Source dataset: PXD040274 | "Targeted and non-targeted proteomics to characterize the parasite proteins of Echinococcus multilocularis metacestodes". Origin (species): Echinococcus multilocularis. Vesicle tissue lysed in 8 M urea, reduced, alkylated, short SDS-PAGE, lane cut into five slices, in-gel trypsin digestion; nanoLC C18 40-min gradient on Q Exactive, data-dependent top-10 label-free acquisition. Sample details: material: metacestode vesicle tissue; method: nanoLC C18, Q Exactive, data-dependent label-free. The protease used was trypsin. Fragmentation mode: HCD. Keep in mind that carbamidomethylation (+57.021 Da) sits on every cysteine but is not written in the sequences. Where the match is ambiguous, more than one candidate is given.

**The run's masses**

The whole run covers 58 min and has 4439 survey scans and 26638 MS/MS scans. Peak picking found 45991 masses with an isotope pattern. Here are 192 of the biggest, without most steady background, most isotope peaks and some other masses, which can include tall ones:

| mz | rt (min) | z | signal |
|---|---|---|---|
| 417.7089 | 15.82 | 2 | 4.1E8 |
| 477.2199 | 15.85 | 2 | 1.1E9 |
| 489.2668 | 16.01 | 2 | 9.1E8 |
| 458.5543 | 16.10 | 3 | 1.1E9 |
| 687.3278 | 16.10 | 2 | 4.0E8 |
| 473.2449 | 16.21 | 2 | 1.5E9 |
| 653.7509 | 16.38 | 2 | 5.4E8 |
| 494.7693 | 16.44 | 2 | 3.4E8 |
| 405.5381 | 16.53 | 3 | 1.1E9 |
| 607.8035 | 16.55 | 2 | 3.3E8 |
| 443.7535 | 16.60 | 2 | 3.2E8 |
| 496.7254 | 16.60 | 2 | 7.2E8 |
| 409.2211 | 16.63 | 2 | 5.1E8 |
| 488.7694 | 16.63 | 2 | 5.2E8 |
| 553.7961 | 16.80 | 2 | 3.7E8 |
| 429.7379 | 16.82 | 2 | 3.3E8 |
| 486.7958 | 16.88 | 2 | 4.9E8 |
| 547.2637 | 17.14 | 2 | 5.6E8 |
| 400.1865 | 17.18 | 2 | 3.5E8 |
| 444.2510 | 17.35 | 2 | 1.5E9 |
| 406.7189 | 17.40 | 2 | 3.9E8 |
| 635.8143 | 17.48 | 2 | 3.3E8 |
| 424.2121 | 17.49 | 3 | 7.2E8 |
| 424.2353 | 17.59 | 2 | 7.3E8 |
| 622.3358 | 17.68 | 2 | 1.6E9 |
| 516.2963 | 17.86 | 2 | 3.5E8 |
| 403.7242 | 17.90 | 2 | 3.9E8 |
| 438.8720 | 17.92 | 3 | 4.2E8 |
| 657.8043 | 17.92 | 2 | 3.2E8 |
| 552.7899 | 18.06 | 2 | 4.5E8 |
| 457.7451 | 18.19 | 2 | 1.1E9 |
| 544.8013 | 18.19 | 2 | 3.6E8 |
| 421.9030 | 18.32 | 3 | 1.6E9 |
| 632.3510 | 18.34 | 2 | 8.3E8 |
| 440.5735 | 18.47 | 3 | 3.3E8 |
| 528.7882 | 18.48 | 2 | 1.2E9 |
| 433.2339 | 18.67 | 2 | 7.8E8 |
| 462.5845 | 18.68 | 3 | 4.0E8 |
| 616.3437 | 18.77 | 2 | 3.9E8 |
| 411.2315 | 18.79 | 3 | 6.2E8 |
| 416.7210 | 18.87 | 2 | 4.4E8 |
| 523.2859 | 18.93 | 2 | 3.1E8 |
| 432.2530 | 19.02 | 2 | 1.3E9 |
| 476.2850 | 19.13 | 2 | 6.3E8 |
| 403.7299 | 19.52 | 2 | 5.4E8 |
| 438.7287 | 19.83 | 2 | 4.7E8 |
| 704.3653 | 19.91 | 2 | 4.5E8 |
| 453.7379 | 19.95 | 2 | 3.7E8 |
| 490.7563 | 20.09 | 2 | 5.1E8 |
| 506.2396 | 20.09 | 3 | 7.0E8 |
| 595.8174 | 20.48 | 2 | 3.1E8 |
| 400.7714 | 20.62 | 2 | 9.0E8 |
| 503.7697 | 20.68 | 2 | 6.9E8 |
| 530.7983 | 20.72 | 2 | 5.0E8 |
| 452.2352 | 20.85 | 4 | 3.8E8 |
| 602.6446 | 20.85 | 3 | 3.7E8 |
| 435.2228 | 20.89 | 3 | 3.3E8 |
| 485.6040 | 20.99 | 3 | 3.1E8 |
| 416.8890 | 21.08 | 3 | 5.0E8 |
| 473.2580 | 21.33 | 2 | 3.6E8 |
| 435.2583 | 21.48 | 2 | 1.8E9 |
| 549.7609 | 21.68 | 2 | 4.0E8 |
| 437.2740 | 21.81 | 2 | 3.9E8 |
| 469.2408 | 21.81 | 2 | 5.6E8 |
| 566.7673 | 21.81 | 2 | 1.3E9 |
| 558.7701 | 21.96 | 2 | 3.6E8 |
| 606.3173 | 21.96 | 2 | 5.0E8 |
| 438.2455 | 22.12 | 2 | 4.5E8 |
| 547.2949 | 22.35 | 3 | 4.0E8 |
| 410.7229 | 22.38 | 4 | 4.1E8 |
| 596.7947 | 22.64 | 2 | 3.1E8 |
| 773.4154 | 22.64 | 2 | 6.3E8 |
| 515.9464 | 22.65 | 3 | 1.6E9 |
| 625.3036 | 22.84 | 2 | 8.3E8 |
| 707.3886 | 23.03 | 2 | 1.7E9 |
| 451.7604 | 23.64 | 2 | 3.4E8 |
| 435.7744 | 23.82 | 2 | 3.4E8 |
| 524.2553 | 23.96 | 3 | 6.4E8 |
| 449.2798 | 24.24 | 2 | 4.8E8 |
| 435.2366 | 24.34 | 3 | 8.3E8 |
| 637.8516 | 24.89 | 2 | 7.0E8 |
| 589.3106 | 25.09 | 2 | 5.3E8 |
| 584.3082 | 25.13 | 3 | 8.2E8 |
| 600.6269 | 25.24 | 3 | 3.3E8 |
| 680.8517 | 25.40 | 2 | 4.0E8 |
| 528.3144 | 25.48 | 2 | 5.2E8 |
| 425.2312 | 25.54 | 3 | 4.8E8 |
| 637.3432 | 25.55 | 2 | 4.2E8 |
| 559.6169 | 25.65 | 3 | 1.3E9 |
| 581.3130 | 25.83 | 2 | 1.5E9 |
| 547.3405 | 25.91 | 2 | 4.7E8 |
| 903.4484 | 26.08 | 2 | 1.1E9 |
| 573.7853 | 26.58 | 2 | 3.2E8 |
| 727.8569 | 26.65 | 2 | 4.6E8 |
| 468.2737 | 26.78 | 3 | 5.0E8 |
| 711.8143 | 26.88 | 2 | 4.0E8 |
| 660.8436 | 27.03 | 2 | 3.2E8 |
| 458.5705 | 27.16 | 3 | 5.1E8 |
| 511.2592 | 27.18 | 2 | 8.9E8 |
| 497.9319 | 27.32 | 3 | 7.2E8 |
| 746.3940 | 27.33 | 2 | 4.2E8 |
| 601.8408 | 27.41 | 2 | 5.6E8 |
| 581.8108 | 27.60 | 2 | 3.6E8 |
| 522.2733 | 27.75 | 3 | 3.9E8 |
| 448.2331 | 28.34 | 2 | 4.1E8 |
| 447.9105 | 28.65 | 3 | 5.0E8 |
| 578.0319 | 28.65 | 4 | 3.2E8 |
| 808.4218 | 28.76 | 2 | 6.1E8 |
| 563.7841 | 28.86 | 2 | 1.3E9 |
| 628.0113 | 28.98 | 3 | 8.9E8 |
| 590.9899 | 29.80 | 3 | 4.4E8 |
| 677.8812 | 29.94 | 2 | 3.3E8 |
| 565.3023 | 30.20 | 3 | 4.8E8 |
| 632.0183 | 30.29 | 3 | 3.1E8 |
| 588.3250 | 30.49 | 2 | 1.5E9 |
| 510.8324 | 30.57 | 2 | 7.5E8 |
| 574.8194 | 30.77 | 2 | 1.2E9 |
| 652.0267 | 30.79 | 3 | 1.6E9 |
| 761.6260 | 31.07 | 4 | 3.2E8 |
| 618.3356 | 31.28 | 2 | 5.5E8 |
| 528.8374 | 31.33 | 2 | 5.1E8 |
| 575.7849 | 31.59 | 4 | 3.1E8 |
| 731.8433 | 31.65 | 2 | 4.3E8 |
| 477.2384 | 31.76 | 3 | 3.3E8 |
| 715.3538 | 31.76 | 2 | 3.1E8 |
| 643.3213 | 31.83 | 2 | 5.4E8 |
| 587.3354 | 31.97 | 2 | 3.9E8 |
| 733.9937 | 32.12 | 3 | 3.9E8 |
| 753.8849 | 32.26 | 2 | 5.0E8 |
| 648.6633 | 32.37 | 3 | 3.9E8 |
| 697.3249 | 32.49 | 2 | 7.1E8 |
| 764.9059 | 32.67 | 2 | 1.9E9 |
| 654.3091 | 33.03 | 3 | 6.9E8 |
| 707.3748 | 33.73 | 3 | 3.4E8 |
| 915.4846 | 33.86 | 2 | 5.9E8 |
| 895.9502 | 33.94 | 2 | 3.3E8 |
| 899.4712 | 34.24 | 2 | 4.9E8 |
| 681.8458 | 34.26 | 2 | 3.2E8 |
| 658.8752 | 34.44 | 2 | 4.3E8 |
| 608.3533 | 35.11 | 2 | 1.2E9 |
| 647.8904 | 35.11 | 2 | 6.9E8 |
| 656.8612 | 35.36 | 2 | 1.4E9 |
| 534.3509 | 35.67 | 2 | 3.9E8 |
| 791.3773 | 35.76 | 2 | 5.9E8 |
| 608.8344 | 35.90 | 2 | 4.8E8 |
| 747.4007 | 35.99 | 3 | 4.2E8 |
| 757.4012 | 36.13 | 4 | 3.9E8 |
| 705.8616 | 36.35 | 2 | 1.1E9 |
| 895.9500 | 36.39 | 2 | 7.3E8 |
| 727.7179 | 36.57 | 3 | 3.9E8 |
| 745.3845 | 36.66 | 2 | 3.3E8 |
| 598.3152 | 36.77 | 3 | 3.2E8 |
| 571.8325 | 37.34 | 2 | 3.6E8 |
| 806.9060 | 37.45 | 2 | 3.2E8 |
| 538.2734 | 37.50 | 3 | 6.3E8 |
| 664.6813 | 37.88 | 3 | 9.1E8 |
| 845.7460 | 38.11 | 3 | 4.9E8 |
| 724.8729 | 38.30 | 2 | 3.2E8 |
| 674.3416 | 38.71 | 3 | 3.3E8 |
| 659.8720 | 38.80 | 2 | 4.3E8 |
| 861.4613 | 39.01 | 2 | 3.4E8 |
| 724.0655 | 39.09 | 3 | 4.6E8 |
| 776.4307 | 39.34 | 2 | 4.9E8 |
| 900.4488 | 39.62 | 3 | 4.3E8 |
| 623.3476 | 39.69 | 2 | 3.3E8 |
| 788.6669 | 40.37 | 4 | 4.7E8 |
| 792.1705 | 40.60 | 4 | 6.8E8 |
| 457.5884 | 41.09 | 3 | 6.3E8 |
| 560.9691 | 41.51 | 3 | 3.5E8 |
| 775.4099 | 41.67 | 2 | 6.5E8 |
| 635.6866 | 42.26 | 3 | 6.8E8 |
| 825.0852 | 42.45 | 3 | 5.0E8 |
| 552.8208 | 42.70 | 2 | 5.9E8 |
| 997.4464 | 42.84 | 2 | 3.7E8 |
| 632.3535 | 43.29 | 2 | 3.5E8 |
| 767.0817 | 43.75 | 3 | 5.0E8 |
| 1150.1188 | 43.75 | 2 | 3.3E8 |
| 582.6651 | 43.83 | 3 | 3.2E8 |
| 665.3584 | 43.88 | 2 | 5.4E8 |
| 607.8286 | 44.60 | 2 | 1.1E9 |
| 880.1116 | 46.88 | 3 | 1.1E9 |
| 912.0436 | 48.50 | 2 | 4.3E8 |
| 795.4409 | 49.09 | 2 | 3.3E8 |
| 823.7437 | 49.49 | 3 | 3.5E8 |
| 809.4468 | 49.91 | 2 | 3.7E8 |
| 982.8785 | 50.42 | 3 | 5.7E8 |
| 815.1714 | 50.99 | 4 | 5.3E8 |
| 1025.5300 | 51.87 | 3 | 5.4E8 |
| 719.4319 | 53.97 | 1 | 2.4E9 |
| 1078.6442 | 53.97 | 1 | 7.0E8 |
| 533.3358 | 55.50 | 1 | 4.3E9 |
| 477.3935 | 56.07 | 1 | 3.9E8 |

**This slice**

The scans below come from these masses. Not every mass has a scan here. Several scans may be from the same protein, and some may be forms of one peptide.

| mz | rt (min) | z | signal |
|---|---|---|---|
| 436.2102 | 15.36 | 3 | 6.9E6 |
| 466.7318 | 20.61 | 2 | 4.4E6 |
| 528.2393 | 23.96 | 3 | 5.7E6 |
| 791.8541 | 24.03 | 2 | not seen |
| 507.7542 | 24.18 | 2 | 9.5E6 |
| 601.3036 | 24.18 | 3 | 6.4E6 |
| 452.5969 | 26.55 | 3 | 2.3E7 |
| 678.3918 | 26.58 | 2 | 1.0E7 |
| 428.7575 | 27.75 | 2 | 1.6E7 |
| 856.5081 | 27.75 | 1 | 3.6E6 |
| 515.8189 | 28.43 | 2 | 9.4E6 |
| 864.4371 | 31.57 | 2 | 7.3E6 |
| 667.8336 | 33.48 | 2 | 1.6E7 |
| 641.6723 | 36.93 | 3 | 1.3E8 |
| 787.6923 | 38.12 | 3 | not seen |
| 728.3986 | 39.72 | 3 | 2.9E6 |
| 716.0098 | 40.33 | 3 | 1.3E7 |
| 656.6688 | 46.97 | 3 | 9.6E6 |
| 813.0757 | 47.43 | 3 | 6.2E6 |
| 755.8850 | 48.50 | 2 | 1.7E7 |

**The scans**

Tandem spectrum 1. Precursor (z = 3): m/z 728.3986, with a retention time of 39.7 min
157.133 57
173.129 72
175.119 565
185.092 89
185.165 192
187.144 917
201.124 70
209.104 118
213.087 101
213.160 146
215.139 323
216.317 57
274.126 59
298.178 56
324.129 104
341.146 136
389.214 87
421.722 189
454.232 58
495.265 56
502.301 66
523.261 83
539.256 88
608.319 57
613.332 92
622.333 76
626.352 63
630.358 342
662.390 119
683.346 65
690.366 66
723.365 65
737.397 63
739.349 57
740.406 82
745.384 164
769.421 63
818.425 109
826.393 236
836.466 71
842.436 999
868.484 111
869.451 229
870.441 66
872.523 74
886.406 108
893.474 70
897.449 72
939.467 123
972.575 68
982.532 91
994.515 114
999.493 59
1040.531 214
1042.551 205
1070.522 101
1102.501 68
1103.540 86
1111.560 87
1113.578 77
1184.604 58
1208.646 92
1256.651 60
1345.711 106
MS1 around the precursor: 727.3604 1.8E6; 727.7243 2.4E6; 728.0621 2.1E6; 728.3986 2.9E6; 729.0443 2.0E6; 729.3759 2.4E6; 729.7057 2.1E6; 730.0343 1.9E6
Possible identities:
#1 TLTLNGHVGFVSLPDQIVDR via the M+2 peak	secure, 99%
What each peak is: y1+ +R = 175.119, y3+ +VD = 389.214, y4+ +I = 502.301, y5+ +Q = 630.358, y6+ +D = 745.384, y7+ +P = 842.436, y7++ = 421.722, y9+ +SL = 1042.551, y12+ +GFV = 1345.711, b2+ +TL = 215.139, b7+ = 737.397, b8+ +V = 836.466, y5-NH3+ = 613.332, b3-H2O+ = 298.178, b12-H2O+ = 1208.646, a2+ = 187.144, int SL-CO = 173.129, int PD-CO = 185.092, int IV-CO = 185.165, int SL = 201.124, int PD = 213.087, int IV = 213.160, int PDQ = 341.146, int LPDQ = 454.232

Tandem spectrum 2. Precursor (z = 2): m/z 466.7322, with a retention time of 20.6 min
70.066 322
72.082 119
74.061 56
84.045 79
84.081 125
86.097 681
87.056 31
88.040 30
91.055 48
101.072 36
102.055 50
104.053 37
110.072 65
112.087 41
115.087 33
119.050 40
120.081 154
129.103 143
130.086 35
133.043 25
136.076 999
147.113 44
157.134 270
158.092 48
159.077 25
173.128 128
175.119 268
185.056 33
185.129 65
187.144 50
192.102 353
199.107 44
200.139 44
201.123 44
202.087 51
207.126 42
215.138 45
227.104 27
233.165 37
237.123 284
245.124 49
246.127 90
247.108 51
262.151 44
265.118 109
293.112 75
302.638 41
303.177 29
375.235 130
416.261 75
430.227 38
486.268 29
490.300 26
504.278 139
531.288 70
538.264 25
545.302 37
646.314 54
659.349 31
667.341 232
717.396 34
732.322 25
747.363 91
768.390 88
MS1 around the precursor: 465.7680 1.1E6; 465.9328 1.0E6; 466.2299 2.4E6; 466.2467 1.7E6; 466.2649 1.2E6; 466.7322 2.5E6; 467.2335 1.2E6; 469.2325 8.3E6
Possible identities:
#1 YTYEISR via the M+1 peak	probable, 90%
What each peak is: y1+ +R = 175.119, y2+ +S = 262.151, y3+ +I = 375.235, y4+ +E = 504.278, y5+ +Y = 667.341, y6+ +T = 768.390, b2+ +YT = 265.118, y1-NH3+ = 158.092, y2-NH3+ = 245.124, y4-H2O+ = 486.268, b2-H2O+ = 247.108, a2+ = 237.123, int IS-CO = 173.128, int IS = 201.123, int YE = 293.112, imm(T) = 74.061, imm(E-H2O) = 84.045, imm(L/I) = 86.097, imm(E) = 102.055, imm(R-NH3) = 112.087, imm(Y) = 136.076

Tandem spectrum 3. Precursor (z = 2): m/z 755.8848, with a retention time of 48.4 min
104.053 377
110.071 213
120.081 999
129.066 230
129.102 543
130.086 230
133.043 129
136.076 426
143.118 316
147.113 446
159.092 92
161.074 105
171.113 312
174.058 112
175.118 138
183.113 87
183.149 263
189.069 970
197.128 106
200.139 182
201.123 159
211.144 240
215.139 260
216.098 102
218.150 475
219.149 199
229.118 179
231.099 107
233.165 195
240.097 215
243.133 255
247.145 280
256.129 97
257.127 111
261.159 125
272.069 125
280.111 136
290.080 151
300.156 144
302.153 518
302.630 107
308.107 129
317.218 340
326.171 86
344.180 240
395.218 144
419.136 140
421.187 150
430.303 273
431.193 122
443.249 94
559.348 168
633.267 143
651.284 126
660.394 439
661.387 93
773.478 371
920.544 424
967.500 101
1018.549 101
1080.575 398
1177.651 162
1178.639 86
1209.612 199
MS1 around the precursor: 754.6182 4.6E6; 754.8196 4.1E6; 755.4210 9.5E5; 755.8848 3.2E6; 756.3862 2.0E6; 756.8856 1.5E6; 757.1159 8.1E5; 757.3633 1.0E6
Possible identities:
#1 MGLECFLTEIVAK	secure, 99%
What each peak is: y1+ +K = 147.113, y2+ +A = 218.150, y3+ +V = 317.218, y4+ +I = 430.303, y5+ +E = 559.348, y6+ +T = 660.394, y7+ +L = 773.478, y8+ +F = 920.544, y9+ +C = 1080.575, y10+ +E = 1209.612, b2+ +MG = 189.069, b3+ +L = 302.153, b4+ +E = 431.193, y1-H2O+ = 129.102, y1-NH3+ = 130.086, y2-H2O+ = 200.139, y2-NH3+ = 201.123, a2+ = 161.074, int GL-CO = 143.118, int GL = 171.113, int LT-H2O = 197.128, int LT = 215.139, int TE = 231.099, int FL-CO = 233.165, int LE = 243.133, int FL = 261.159, int EC-H2O = 272.069, int CF-CO = 280.111, int EC = 290.080, int GLE = 300.156, int CF = 308.107, int LTE-H2O = 326.171, int LTE = 344.180, int CFL = 421.187, int TEIV = 443.249, imm(M) = 104.053, imm(F) = 120.081, imm(C(cam)) = 133.043

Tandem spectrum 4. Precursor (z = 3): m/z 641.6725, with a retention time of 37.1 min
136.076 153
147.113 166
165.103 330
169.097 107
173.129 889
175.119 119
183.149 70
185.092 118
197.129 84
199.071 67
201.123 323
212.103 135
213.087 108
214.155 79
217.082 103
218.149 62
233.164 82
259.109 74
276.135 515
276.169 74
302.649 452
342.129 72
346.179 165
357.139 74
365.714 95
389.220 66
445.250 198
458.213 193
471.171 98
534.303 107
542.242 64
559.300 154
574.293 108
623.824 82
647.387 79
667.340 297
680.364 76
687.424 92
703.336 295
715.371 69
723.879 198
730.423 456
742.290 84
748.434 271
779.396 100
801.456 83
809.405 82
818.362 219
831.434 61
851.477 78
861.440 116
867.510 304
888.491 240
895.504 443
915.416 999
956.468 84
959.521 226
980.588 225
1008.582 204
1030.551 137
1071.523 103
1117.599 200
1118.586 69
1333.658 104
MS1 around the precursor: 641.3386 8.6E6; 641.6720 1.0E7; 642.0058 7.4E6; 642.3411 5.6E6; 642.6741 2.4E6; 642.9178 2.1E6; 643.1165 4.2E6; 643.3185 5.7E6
Possible identities:
#1 RTIYLTFLPDEEVGGGR	secure, 99%
What each peak is: y1+ +R = 175.119, y4+ +GGG = 346.179, y5+ +V = 445.250, y6+ +E = 574.293, y7+ +E = 703.336, y8+ +D = 818.362, y9+ +P = 915.416, y9++ = 458.213, b4+ = 534.303, b5+ +L = 647.387, b6+ +T = 748.434, b7+ +F = 895.504, b8+ +L = 1008.582, b6-H2O+ = 730.423, b6-H2O++ = 365.714, b14-NH3++ = 809.405, a7+ = 867.510, a8+ = 980.588, int PDE = 342.129, int PDEE = 471.171, imm(Y) = 136.076
Further peaks fit a co-eluting peptide: SIFQLSESAASAIRDQAK (3+, m/z 641.34): y1+ = 147.113, b2+ = 201.123, y2+ = 218.149, y7+ = 801.456, y8+ = 888.491, y9+ = 959.521, y11+ = 1117.599

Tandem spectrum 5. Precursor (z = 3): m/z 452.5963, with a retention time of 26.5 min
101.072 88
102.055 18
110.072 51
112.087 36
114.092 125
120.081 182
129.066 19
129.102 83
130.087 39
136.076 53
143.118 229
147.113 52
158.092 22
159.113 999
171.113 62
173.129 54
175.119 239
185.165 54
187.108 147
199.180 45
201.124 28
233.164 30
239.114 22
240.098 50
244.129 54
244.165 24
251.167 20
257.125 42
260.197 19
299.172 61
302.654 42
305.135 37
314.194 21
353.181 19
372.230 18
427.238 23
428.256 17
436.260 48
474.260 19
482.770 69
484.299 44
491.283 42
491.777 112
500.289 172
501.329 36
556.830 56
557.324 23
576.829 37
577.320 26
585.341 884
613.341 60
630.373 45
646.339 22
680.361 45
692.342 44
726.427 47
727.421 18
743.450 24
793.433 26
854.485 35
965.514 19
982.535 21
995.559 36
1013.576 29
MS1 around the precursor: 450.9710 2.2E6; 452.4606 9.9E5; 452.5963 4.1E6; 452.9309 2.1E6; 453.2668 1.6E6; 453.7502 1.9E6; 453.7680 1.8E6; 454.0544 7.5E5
Possible identities:
#1 SVGIQQLEAVRR	secure, 99%
What each peak is: y1+ +R = 175.119, y4+ +AVR = 501.329, y4++ = 251.167, y5+ +E = 630.373, y6+ +L = 743.450, y6++ = 372.230, y7++ +Q = 436.260, y8++ +Q = 500.289, y9++ +I = 556.830, y10++ +G = 585.341, b2+ +SV = 187.108, b3+ +G = 244.129, y1-NH3+ = 158.092, y2-NH3+ = 314.194, y4-NH3+ = 484.299, y7-NH3+ = 854.485, y8-NH3+ = 982.535, y8-H2O++ = 491.283, y8-NH3++ = 491.777, y10-NH3++ = 576.829, a2+ = 159.113, int GI-CO = 143.118, int GI = 171.113, int QQ = 257.125, int GIQ = 299.172, imm(Q) = 101.072, imm(E) = 102.055, imm(R-NH3) = 112.087

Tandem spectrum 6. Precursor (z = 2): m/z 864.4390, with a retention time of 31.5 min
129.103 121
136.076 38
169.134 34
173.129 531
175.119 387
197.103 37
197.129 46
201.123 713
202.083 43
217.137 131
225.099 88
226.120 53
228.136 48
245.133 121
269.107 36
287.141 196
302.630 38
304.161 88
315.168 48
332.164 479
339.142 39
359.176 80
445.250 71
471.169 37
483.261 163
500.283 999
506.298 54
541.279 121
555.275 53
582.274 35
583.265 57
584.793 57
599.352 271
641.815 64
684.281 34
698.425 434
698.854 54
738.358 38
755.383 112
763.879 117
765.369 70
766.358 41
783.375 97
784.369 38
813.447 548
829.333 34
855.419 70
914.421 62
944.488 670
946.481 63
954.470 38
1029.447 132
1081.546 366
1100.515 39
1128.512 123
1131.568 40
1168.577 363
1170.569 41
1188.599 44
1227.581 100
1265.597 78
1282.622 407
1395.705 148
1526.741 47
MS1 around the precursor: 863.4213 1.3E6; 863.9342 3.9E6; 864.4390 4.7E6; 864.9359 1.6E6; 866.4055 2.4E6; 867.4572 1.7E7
Possible identities:
#1 SIMLNSHMDVVPVER via the M+1 peak	secure, 99%
What each peak is: y1+ +R = 175.119, y2+ +E = 304.161, y4+ +PV = 500.283, y5+ +V = 599.352, y6+ +V = 698.425, y7+ +D = 813.447, y8+ +M = 944.488, y9+ +H = 1081.546, y9++ = 541.279, y10+ +S = 1168.577, y10++ = 584.793, y11+ +N = 1282.622, y11++ = 641.815, y12+ +L = 1395.705, y13+ +M = 1526.741, y13++ = 763.879, b2+ +SI = 201.123, b3+ +M = 332.164, b4+ +L = 445.250, b7+ +NSH = 783.375, b8+ +M = 914.421, b9+ +D = 1029.447, b10+ +V = 1128.512, b11+ +V = 1227.581, y4-NH3+ = 483.261, y11-NH3+ = 1265.597, b7-H2O+ = 765.369, b7-NH3+ = 766.358, a2+ = 173.129, a7+ = 755.383, precursor-NH3++ = 855.419, int VP-CO = 169.134, int SH-CO = 197.103, int VP = 197.129, int NS = 202.083, int IM-CO = 217.137, int SH = 225.099, int LN = 228.136, int IM = 245.133, int HM = 269.107, int LNS = 315.168, int NSH = 339.142, int MLN = 359.176, int SHMD = 471.169

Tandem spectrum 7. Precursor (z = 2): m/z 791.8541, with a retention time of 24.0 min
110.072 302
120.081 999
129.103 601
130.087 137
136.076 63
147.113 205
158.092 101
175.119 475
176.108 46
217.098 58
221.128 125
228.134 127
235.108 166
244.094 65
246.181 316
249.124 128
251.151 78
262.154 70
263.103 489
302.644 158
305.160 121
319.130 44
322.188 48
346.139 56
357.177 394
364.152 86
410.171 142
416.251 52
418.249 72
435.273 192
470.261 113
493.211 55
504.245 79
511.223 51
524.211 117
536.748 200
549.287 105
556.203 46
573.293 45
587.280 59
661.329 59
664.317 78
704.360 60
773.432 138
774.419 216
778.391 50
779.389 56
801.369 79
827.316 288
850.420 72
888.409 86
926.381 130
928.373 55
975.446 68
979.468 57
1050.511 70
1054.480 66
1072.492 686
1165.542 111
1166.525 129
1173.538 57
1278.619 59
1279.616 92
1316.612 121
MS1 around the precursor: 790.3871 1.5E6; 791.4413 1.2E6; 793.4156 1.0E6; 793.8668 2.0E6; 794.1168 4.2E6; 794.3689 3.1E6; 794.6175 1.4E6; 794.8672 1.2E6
Possible identities:
#1 FDFTPSSHDSTDVK	secure, 99%
What each peak is: y1+ +K = 147.113, y2+ +V = 246.181, y5+ +STD = 549.287, y6+ +D = 664.317, y7+ +H = 801.369, y8+ +S = 888.409, y9+ +S = 975.446, y10+ +P = 1072.492, y10++ = 536.748, y11+ +T = 1173.538, y11++ = 587.280, b2+ +FD = 263.103, b3+ +F = 410.171, b4+ +T = 511.223, y1-H2O+ = 129.103, y1-NH3+ = 130.087, y10-H2O+ = 1054.480, b4-H2O+ = 493.211, a2+ = 235.108, int FT-CO = 221.128, int FT = 249.124, int DFT-H2O = 346.139, int DFT = 364.152, int PSSHD = 524.211, imm(H) = 110.072, imm(F) = 120.081

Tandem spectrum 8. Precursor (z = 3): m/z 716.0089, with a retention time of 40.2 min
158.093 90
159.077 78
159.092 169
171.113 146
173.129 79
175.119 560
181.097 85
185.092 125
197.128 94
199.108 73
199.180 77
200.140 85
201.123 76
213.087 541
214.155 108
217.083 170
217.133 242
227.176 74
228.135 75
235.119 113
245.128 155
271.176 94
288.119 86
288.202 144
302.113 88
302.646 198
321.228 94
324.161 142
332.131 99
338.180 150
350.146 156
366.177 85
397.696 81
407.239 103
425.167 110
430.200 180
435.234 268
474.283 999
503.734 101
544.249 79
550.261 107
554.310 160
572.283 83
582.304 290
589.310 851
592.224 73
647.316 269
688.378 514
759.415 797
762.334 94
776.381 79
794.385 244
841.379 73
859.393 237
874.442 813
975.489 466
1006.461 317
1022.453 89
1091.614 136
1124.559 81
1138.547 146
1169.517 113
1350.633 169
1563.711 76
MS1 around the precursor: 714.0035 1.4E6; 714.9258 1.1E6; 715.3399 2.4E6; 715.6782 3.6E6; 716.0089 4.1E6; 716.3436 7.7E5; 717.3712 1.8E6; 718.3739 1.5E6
Possible identities:
#1 FPTVHPDPDYTDAVDWLR via the M+2 peak	secure, 99%
What each peak is: y1+ +R = 175.119, y2+ +L = 288.202, y3+ +W = 474.283, y4+ +D = 589.310, y5+ +V = 688.378, y6+ +A = 759.415, y7+ +D = 874.442, y8+ +T = 975.489, y9+ +Y = 1138.547, y11+ +PD = 1350.633, b2+ +FP = 245.128, b5+ +TVH = 582.304, b7+ +PD = 794.385, b7++ = 397.696, b9+ +PD = 1006.461, b9++ = 503.734, b10+ +Y = 1169.517, y1-NH3+ = 158.093, y2-NH3+ = 271.176, y4-NH3+ = 572.283, y14-H2O++ = 841.379, a2+ = 217.133, a5+ = 554.310, int AV = 171.113, int TV-CO = 173.129, int PT-H2O = 181.097, int PD-CO = 185.092, int PT = 199.108, int TV = 201.123, int PD = 213.087, int TD = 217.083, int HP = 235.119, int TDA = 288.119, int DW = 302.113, int TVH = 338.180, int HPD = 350.146, int PDPD = 425.167, int PTVH = 435.234, int PDYTD = 592.224, int PTVHPD = 647.316, imm(W) = 159.092

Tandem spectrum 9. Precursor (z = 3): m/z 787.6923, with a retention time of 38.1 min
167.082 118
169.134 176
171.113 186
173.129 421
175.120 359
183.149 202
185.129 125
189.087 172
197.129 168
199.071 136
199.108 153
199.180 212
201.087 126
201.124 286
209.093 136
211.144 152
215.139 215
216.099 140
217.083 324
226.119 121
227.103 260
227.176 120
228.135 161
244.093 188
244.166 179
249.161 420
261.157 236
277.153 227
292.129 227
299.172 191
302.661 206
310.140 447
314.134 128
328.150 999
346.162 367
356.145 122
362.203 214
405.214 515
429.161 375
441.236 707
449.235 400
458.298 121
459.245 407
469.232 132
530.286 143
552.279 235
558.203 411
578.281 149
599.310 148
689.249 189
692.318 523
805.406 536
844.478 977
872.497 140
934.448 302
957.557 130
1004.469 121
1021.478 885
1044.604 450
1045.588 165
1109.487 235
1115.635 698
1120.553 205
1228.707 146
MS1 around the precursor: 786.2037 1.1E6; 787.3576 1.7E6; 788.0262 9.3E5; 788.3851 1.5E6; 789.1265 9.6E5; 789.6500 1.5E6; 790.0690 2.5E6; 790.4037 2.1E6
Possible identities:
#1 LYQFPTDDEMVSELNESTNK via the M+1 peak	secure, 99%
What each peak is: y2+ +NK = 261.157, y3+ +T = 362.203, y4+ +S = 449.235, y5+ +E = 578.281, y6+ +N = 692.318, y7+ +L = 805.406, y8+ +E = 934.448, y9+ +S = 1021.478, y10+ +V = 1120.553, b2+ +LY = 277.153, b3+ +Q = 405.214, b4+ +F = 552.279, b9+ = 1109.487, y9-NH3+ = 1004.469, a2+ = 249.161, int PTD = 314.134, int PTDD = 429.161, int PTDDE = 558.203, int PTDDEM = 689.249

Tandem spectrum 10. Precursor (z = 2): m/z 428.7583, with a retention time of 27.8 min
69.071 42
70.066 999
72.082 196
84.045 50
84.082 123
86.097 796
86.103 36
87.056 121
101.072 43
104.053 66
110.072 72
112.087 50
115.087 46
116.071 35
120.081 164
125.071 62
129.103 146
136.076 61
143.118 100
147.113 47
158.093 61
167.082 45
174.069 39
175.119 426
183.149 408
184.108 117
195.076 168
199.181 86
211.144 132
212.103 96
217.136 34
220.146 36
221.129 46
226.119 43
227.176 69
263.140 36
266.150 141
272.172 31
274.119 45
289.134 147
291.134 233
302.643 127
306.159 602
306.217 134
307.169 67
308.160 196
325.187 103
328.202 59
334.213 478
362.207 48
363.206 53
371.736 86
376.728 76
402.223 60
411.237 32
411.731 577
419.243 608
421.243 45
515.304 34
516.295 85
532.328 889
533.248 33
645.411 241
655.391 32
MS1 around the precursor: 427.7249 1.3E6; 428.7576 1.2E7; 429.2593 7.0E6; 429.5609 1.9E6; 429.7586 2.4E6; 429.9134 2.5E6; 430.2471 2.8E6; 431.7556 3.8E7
Possible identities:
#1 NPILIMR	secure, 99%
What each peak is: y1+ +R = 175.119, y2+ +M = 306.159, y3+ +I = 419.243, y4+ +L = 532.328, y5+ +I = 645.411, y6++ +P = 371.736, b2+ +NP = 212.103, b3+ +I = 325.187, y1-NH3+ = 158.093, y2-NH3+ = 289.134, y4-NH3+ = 515.304, b2-NH3+ = 195.076, b3-NH3+ = 308.160, b4-NH3+ = 421.243, a1+ = 87.056, a2+ = 184.108, int PI-CO = 183.149, int IL-CO = 199.181, int PI = 211.144, int IL = 227.176, imm(P) = 70.066, imm(L/I) = 86.097, imm(M) = 104.053, imm(R-NH3) = 112.087

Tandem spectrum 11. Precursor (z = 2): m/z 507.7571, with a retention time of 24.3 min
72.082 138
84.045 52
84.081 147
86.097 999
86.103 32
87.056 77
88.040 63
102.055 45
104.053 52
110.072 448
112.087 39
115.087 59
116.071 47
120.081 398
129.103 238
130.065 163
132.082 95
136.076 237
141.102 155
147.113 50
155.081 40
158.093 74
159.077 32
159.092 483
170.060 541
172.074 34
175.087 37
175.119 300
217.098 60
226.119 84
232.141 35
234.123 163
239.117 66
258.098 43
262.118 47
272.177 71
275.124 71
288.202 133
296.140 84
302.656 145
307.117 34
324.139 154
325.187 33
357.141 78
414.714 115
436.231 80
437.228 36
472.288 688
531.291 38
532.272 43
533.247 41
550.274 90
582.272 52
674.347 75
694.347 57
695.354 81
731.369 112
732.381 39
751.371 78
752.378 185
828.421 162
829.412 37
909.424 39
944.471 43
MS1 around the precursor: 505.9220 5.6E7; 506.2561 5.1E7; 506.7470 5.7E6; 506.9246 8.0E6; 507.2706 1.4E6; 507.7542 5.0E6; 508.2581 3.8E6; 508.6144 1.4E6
Possible identities:
#1 WPGSDPSLR	probable, 90%
What each peak is: y1+ +R = 175.119, y2+ +L = 288.202, y4+ +PS = 472.288, y6+ +SD = 674.347, y7+ +G = 731.369, y8+ +P = 828.421, y8++ = 414.714, y1-NH3+ = 158.093, int PGSD = 357.141, imm(L/I) = 86.097, imm(D) = 88.040, imm(R-NH3) = 112.087, imm(W) = 159.092

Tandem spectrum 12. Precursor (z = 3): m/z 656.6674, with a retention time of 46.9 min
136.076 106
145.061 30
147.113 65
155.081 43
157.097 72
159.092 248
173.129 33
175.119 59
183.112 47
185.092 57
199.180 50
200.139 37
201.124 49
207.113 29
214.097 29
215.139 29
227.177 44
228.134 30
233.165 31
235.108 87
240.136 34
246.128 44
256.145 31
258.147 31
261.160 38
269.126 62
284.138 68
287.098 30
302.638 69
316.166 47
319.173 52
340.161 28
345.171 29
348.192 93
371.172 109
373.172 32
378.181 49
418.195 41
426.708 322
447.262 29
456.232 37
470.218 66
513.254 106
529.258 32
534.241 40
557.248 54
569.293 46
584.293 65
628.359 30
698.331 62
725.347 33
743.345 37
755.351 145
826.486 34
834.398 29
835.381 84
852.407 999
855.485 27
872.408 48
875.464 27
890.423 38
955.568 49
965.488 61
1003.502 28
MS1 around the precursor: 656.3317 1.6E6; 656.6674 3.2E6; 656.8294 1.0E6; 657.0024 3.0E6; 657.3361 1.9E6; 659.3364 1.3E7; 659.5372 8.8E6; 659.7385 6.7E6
Possible identities:
#1 SPWWVSFLIPGNAGHGSR	secure, 99%
What each peak is: y1+ +R = 175.119, y3+ +GS = 319.173, y4+ +H = 456.232, y5+ +G = 513.254, y6+ +A = 584.293, y7+ +N = 698.331, y8+ +G = 755.351, y8++ = 378.181, y9+ +P = 852.407, y9++ = 426.708, y10+ +I = 965.488, b2+ +SP = 185.092, b3+ +W = 371.172, b4+ +W = 557.248, b6+ +VS = 743.345, b7+ +F = 890.423, b8+ +L = 1003.502, y6-NH3++ = 284.138, y9-H2O+ = 834.398, y9-NH3+ = 835.381, y9-NH3++ = 418.195, b6-H2O+ = 725.347, b7-H2O+ = 872.408, a2+ = 157.097, a4+ = 529.258, int GS = 145.061, int PG = 155.081, int LI-CO = 199.180, int SF-CO = 207.113, int LI = 227.177, int FL-CO = 233.165, int SF = 235.108, int FL = 261.160, int PGN = 269.126, int PGNA = 340.161, int SFL = 348.192, int VSFL = 447.262, int PWW = 470.218, int PGNAGH = 534.241, imm(W) = 159.092

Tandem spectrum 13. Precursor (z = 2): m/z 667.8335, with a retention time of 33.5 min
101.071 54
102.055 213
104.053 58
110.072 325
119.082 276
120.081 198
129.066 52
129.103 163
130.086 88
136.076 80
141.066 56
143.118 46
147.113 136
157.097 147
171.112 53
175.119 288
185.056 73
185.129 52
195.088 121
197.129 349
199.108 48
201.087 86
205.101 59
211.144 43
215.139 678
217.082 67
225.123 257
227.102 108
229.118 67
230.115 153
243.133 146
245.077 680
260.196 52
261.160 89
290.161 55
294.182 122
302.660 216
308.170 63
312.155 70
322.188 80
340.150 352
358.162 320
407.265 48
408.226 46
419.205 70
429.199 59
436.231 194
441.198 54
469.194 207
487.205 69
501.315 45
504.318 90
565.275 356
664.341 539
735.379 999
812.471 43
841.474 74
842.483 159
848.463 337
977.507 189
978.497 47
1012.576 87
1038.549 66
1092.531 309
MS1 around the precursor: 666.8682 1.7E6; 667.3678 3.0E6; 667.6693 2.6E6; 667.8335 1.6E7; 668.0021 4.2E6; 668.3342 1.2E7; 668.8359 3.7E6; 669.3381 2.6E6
Possible identities:
#1 ELDELAVENFR	secure, 99%
What each peak is: y1+ +R = 175.119, y2+ +F = 322.188, y3+ +N = 436.231, y4+ +E = 565.275, y5+ +V = 664.341, y6+ +A = 735.379, y7+ +L = 848.463, y8+ +E = 977.507, y9+ +D = 1092.531, b2+ +EL = 243.133, b3+ +D = 358.162, b4+ +E = 487.205, y3-NH3+ = 419.205, b2-H2O+ = 225.123, b3-H2O+ = 340.150, b4-H2O+ = 469.194, a1+ = 102.055, a2+ = 215.139, int AV-CO = 143.118, int AV = 171.112, int LA = 185.129, int DE-CO = 217.082, int LD = 229.118, int DE = 245.077, int DELA = 429.199, imm(F) = 120.081

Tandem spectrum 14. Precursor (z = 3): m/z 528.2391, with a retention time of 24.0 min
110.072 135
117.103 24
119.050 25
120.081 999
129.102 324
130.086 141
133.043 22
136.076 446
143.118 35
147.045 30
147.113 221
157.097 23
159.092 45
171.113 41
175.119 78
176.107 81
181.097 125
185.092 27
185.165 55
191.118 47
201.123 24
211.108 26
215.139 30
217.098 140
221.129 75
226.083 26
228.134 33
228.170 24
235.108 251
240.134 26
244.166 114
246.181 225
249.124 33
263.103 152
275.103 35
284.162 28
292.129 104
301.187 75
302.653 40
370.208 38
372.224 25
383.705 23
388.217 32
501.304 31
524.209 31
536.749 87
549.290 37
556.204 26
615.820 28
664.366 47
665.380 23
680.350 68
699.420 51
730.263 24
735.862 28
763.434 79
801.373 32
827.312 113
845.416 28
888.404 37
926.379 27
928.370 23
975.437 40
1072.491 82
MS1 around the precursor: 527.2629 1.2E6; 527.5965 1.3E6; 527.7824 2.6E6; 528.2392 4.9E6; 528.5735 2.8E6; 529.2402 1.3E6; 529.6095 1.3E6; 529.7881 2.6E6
The same neutral mass as scan 7, in a different charge state and at about the same time. Recurring here: that scan's y1+, y2+, y5+, y7+, y8+, y9+, y10+ and y10++.
Possible identities:
#1 FDFTPSSHDSTDVK	secure, 99%
What each peak is: y1+ +K = 147.113, y2+ +V = 246.181, y5+ +STD = 549.290, y7+ +HD = 801.373, y8+ +S = 888.404, y9+ +S = 975.437, y10+ +P = 1072.491, y10++ = 536.749, b2+ +FD = 263.103, y1-H2O+ = 129.102, y1-NH3+ = 130.086, y2-H2O+ = 228.170, a2+ = 235.108, int PS-CO = 157.097, int PS = 185.092, int FT-CO = 221.129, int FT = 249.124, int PSSHD = 524.209, imm(H) = 110.072, imm(F) = 120.081

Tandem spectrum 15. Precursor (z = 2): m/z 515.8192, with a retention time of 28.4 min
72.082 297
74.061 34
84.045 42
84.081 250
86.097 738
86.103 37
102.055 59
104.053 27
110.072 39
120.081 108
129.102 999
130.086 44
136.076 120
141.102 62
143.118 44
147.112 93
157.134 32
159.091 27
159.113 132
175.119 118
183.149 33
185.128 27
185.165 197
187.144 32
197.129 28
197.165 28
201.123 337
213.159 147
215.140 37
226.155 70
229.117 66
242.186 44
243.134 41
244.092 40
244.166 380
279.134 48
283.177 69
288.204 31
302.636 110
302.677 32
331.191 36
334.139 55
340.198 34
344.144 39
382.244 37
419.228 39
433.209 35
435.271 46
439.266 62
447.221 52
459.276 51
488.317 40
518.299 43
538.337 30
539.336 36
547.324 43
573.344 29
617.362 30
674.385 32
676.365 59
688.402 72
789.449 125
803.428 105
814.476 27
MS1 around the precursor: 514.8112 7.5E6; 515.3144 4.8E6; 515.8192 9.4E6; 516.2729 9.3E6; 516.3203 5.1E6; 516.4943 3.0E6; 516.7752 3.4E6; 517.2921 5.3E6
Possible identities:
#1 LKLEGFVPK	secure, 99%
What each peak is: y1+ +K = 147.112, y2+ +P = 244.166, y5+ +GFV = 547.324, y6+ +E = 676.365, y7+ +L = 789.449, y8++ +K = 459.276, b2+ +LK = 242.186, b6+ = 688.402, y1-H2O+ = 129.102, y1-NH3+ = 130.086, y2-H2O+ = 226.155, int EGF = 334.139, int EGFV = 433.209, int LEGF = 447.221, imm(V) = 72.082, imm(E-H2O) = 84.045, imm(K-NH3) = 84.081, imm(L/I) = 86.097, imm(E) = 102.055, imm(F) = 120.081

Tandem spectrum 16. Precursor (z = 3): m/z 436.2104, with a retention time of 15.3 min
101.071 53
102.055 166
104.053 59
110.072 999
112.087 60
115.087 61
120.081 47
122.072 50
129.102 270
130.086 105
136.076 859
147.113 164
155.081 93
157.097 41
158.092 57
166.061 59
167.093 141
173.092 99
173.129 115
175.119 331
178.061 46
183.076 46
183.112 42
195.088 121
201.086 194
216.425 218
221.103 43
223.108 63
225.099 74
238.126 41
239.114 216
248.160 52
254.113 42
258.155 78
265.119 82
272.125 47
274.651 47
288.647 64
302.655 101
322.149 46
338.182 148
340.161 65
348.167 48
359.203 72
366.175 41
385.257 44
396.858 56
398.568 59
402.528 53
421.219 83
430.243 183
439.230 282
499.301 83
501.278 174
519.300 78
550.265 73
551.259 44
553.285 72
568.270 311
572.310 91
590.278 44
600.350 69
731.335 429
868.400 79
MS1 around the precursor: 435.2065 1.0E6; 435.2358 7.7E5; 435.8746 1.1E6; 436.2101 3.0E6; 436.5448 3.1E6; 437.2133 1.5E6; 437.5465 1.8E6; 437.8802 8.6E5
Possible identities:
#1 THTVHYETYR	secure, 99%
What each peak is: y1+ +R = 175.119, y2+ +Y = 338.182, y4+ +ET = 568.270, y5+ +Y = 731.335, y5++ = 366.175, y9+++ = 402.528, b2+ +TH = 239.114, b3+ +T = 340.161, b4+ +V = 439.230, b5++ +H = 288.647, b7+ +YE = 868.400, y1-NH3+ = 158.092, y4-H2O+ = 550.265, b2-H2O+ = 221.103, b3-H2O+ = 322.149, b4-H2O+ = 421.219, int TY = 265.119, imm(E) = 102.055, imm(H) = 110.072, imm(R-NH3) = 112.087, imm(Y) = 136.076

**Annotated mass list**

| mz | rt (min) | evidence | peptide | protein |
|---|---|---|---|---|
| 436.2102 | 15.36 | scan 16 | THTVHYETYR | Septin (A0A068Y4G4) |
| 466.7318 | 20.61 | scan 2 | YTYEISR via the M+1 peak | - |
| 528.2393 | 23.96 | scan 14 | FDFTPSSHDSTDVK | Septin (A0A068Y4G4) |
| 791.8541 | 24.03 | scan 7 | FDFTPSSHDSTDVK | Septin (A0A068Y4G4) |
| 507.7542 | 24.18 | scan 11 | WPGSDPSLR | N-acyl-aliphatic-L-amino acid amidohydrolase (A0A068YAC3) |
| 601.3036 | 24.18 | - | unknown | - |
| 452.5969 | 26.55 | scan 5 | SVGIQQLEAVRR | N-acyl-aliphatic-L-amino acid amidohydrolase (A0A068YAC3) |
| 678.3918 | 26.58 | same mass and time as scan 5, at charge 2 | SVGIQQLEAVRR | N-acyl-aliphatic-L-amino acid amidohydrolase (A0A068YAC3) |
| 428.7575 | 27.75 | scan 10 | NPILIMR | N-acyl-aliphatic-L-amino acid amidohydrolase (A0A068YAC3) |
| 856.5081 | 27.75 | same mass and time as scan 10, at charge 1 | NPILIMR | N-acyl-aliphatic-L-amino acid amidohydrolase (A0A068YAC3) |
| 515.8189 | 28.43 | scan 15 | LKLEGFVPK | N-acyl-aliphatic-L-amino acid amidohydrolase (A0A068YAC3) |
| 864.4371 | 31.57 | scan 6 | SIMLNSHMDVVPVER via the M+1 peak | N-acyl-aliphatic-L-amino acid amidohydrolase (A0A068YAC3) |
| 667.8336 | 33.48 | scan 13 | ELDELAVENFR | N-acyl-aliphatic-L-amino acid amidohydrolase (A0A068YAC3) |
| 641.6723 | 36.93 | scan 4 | RTIYLTFLPDEEVGGGR | N-acyl-aliphatic-L-amino acid amidohydrolase (A0A068YAC3) |
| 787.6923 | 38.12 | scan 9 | LYQFPTDDEMVSELNESTNK via the M+1 peak | Septin (A0A068Y4G4) |
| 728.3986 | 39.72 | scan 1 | TLTLNGHVGFVSLPDQIVDR via the M+2 peak | Septin (A0A068Y4G4) |
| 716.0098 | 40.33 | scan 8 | FPTVHPDPDYTDAVDWLR via the M+2 peak | N-acyl-aliphatic-L-amino acid amidohydrolase (A0A068YAC3) |
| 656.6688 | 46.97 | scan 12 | SPWWVSFLIPGNAGHGSR | N-acyl-aliphatic-L-amino acid amidohydrolase (A0A068YAC3) |
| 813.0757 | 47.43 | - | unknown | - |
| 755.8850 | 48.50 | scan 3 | MGLECFLTEIVAK | N-acyl-aliphatic-L-amino acid amidohydrolase (A0A068YAC3) |

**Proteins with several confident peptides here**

- Scans 1, 7, 9, 14 and 16: 4 peptides of Septin (EmuJ_000722500, A0A068Y4G4). These scans cover residues 15-34, 66-79, 211-230 and 289-298 of its 459 residues.
- Scans 3, 4, 5, 6, 8, 10, 11, 12, 13 and 15: 10 peptides of N-acyl-aliphatic-L-amino acid amidohydrolase (A0A068YAC3). These scans cover residues 8-18, 23-40, 46-89, 117-154 and 205-222 of its 439 residues.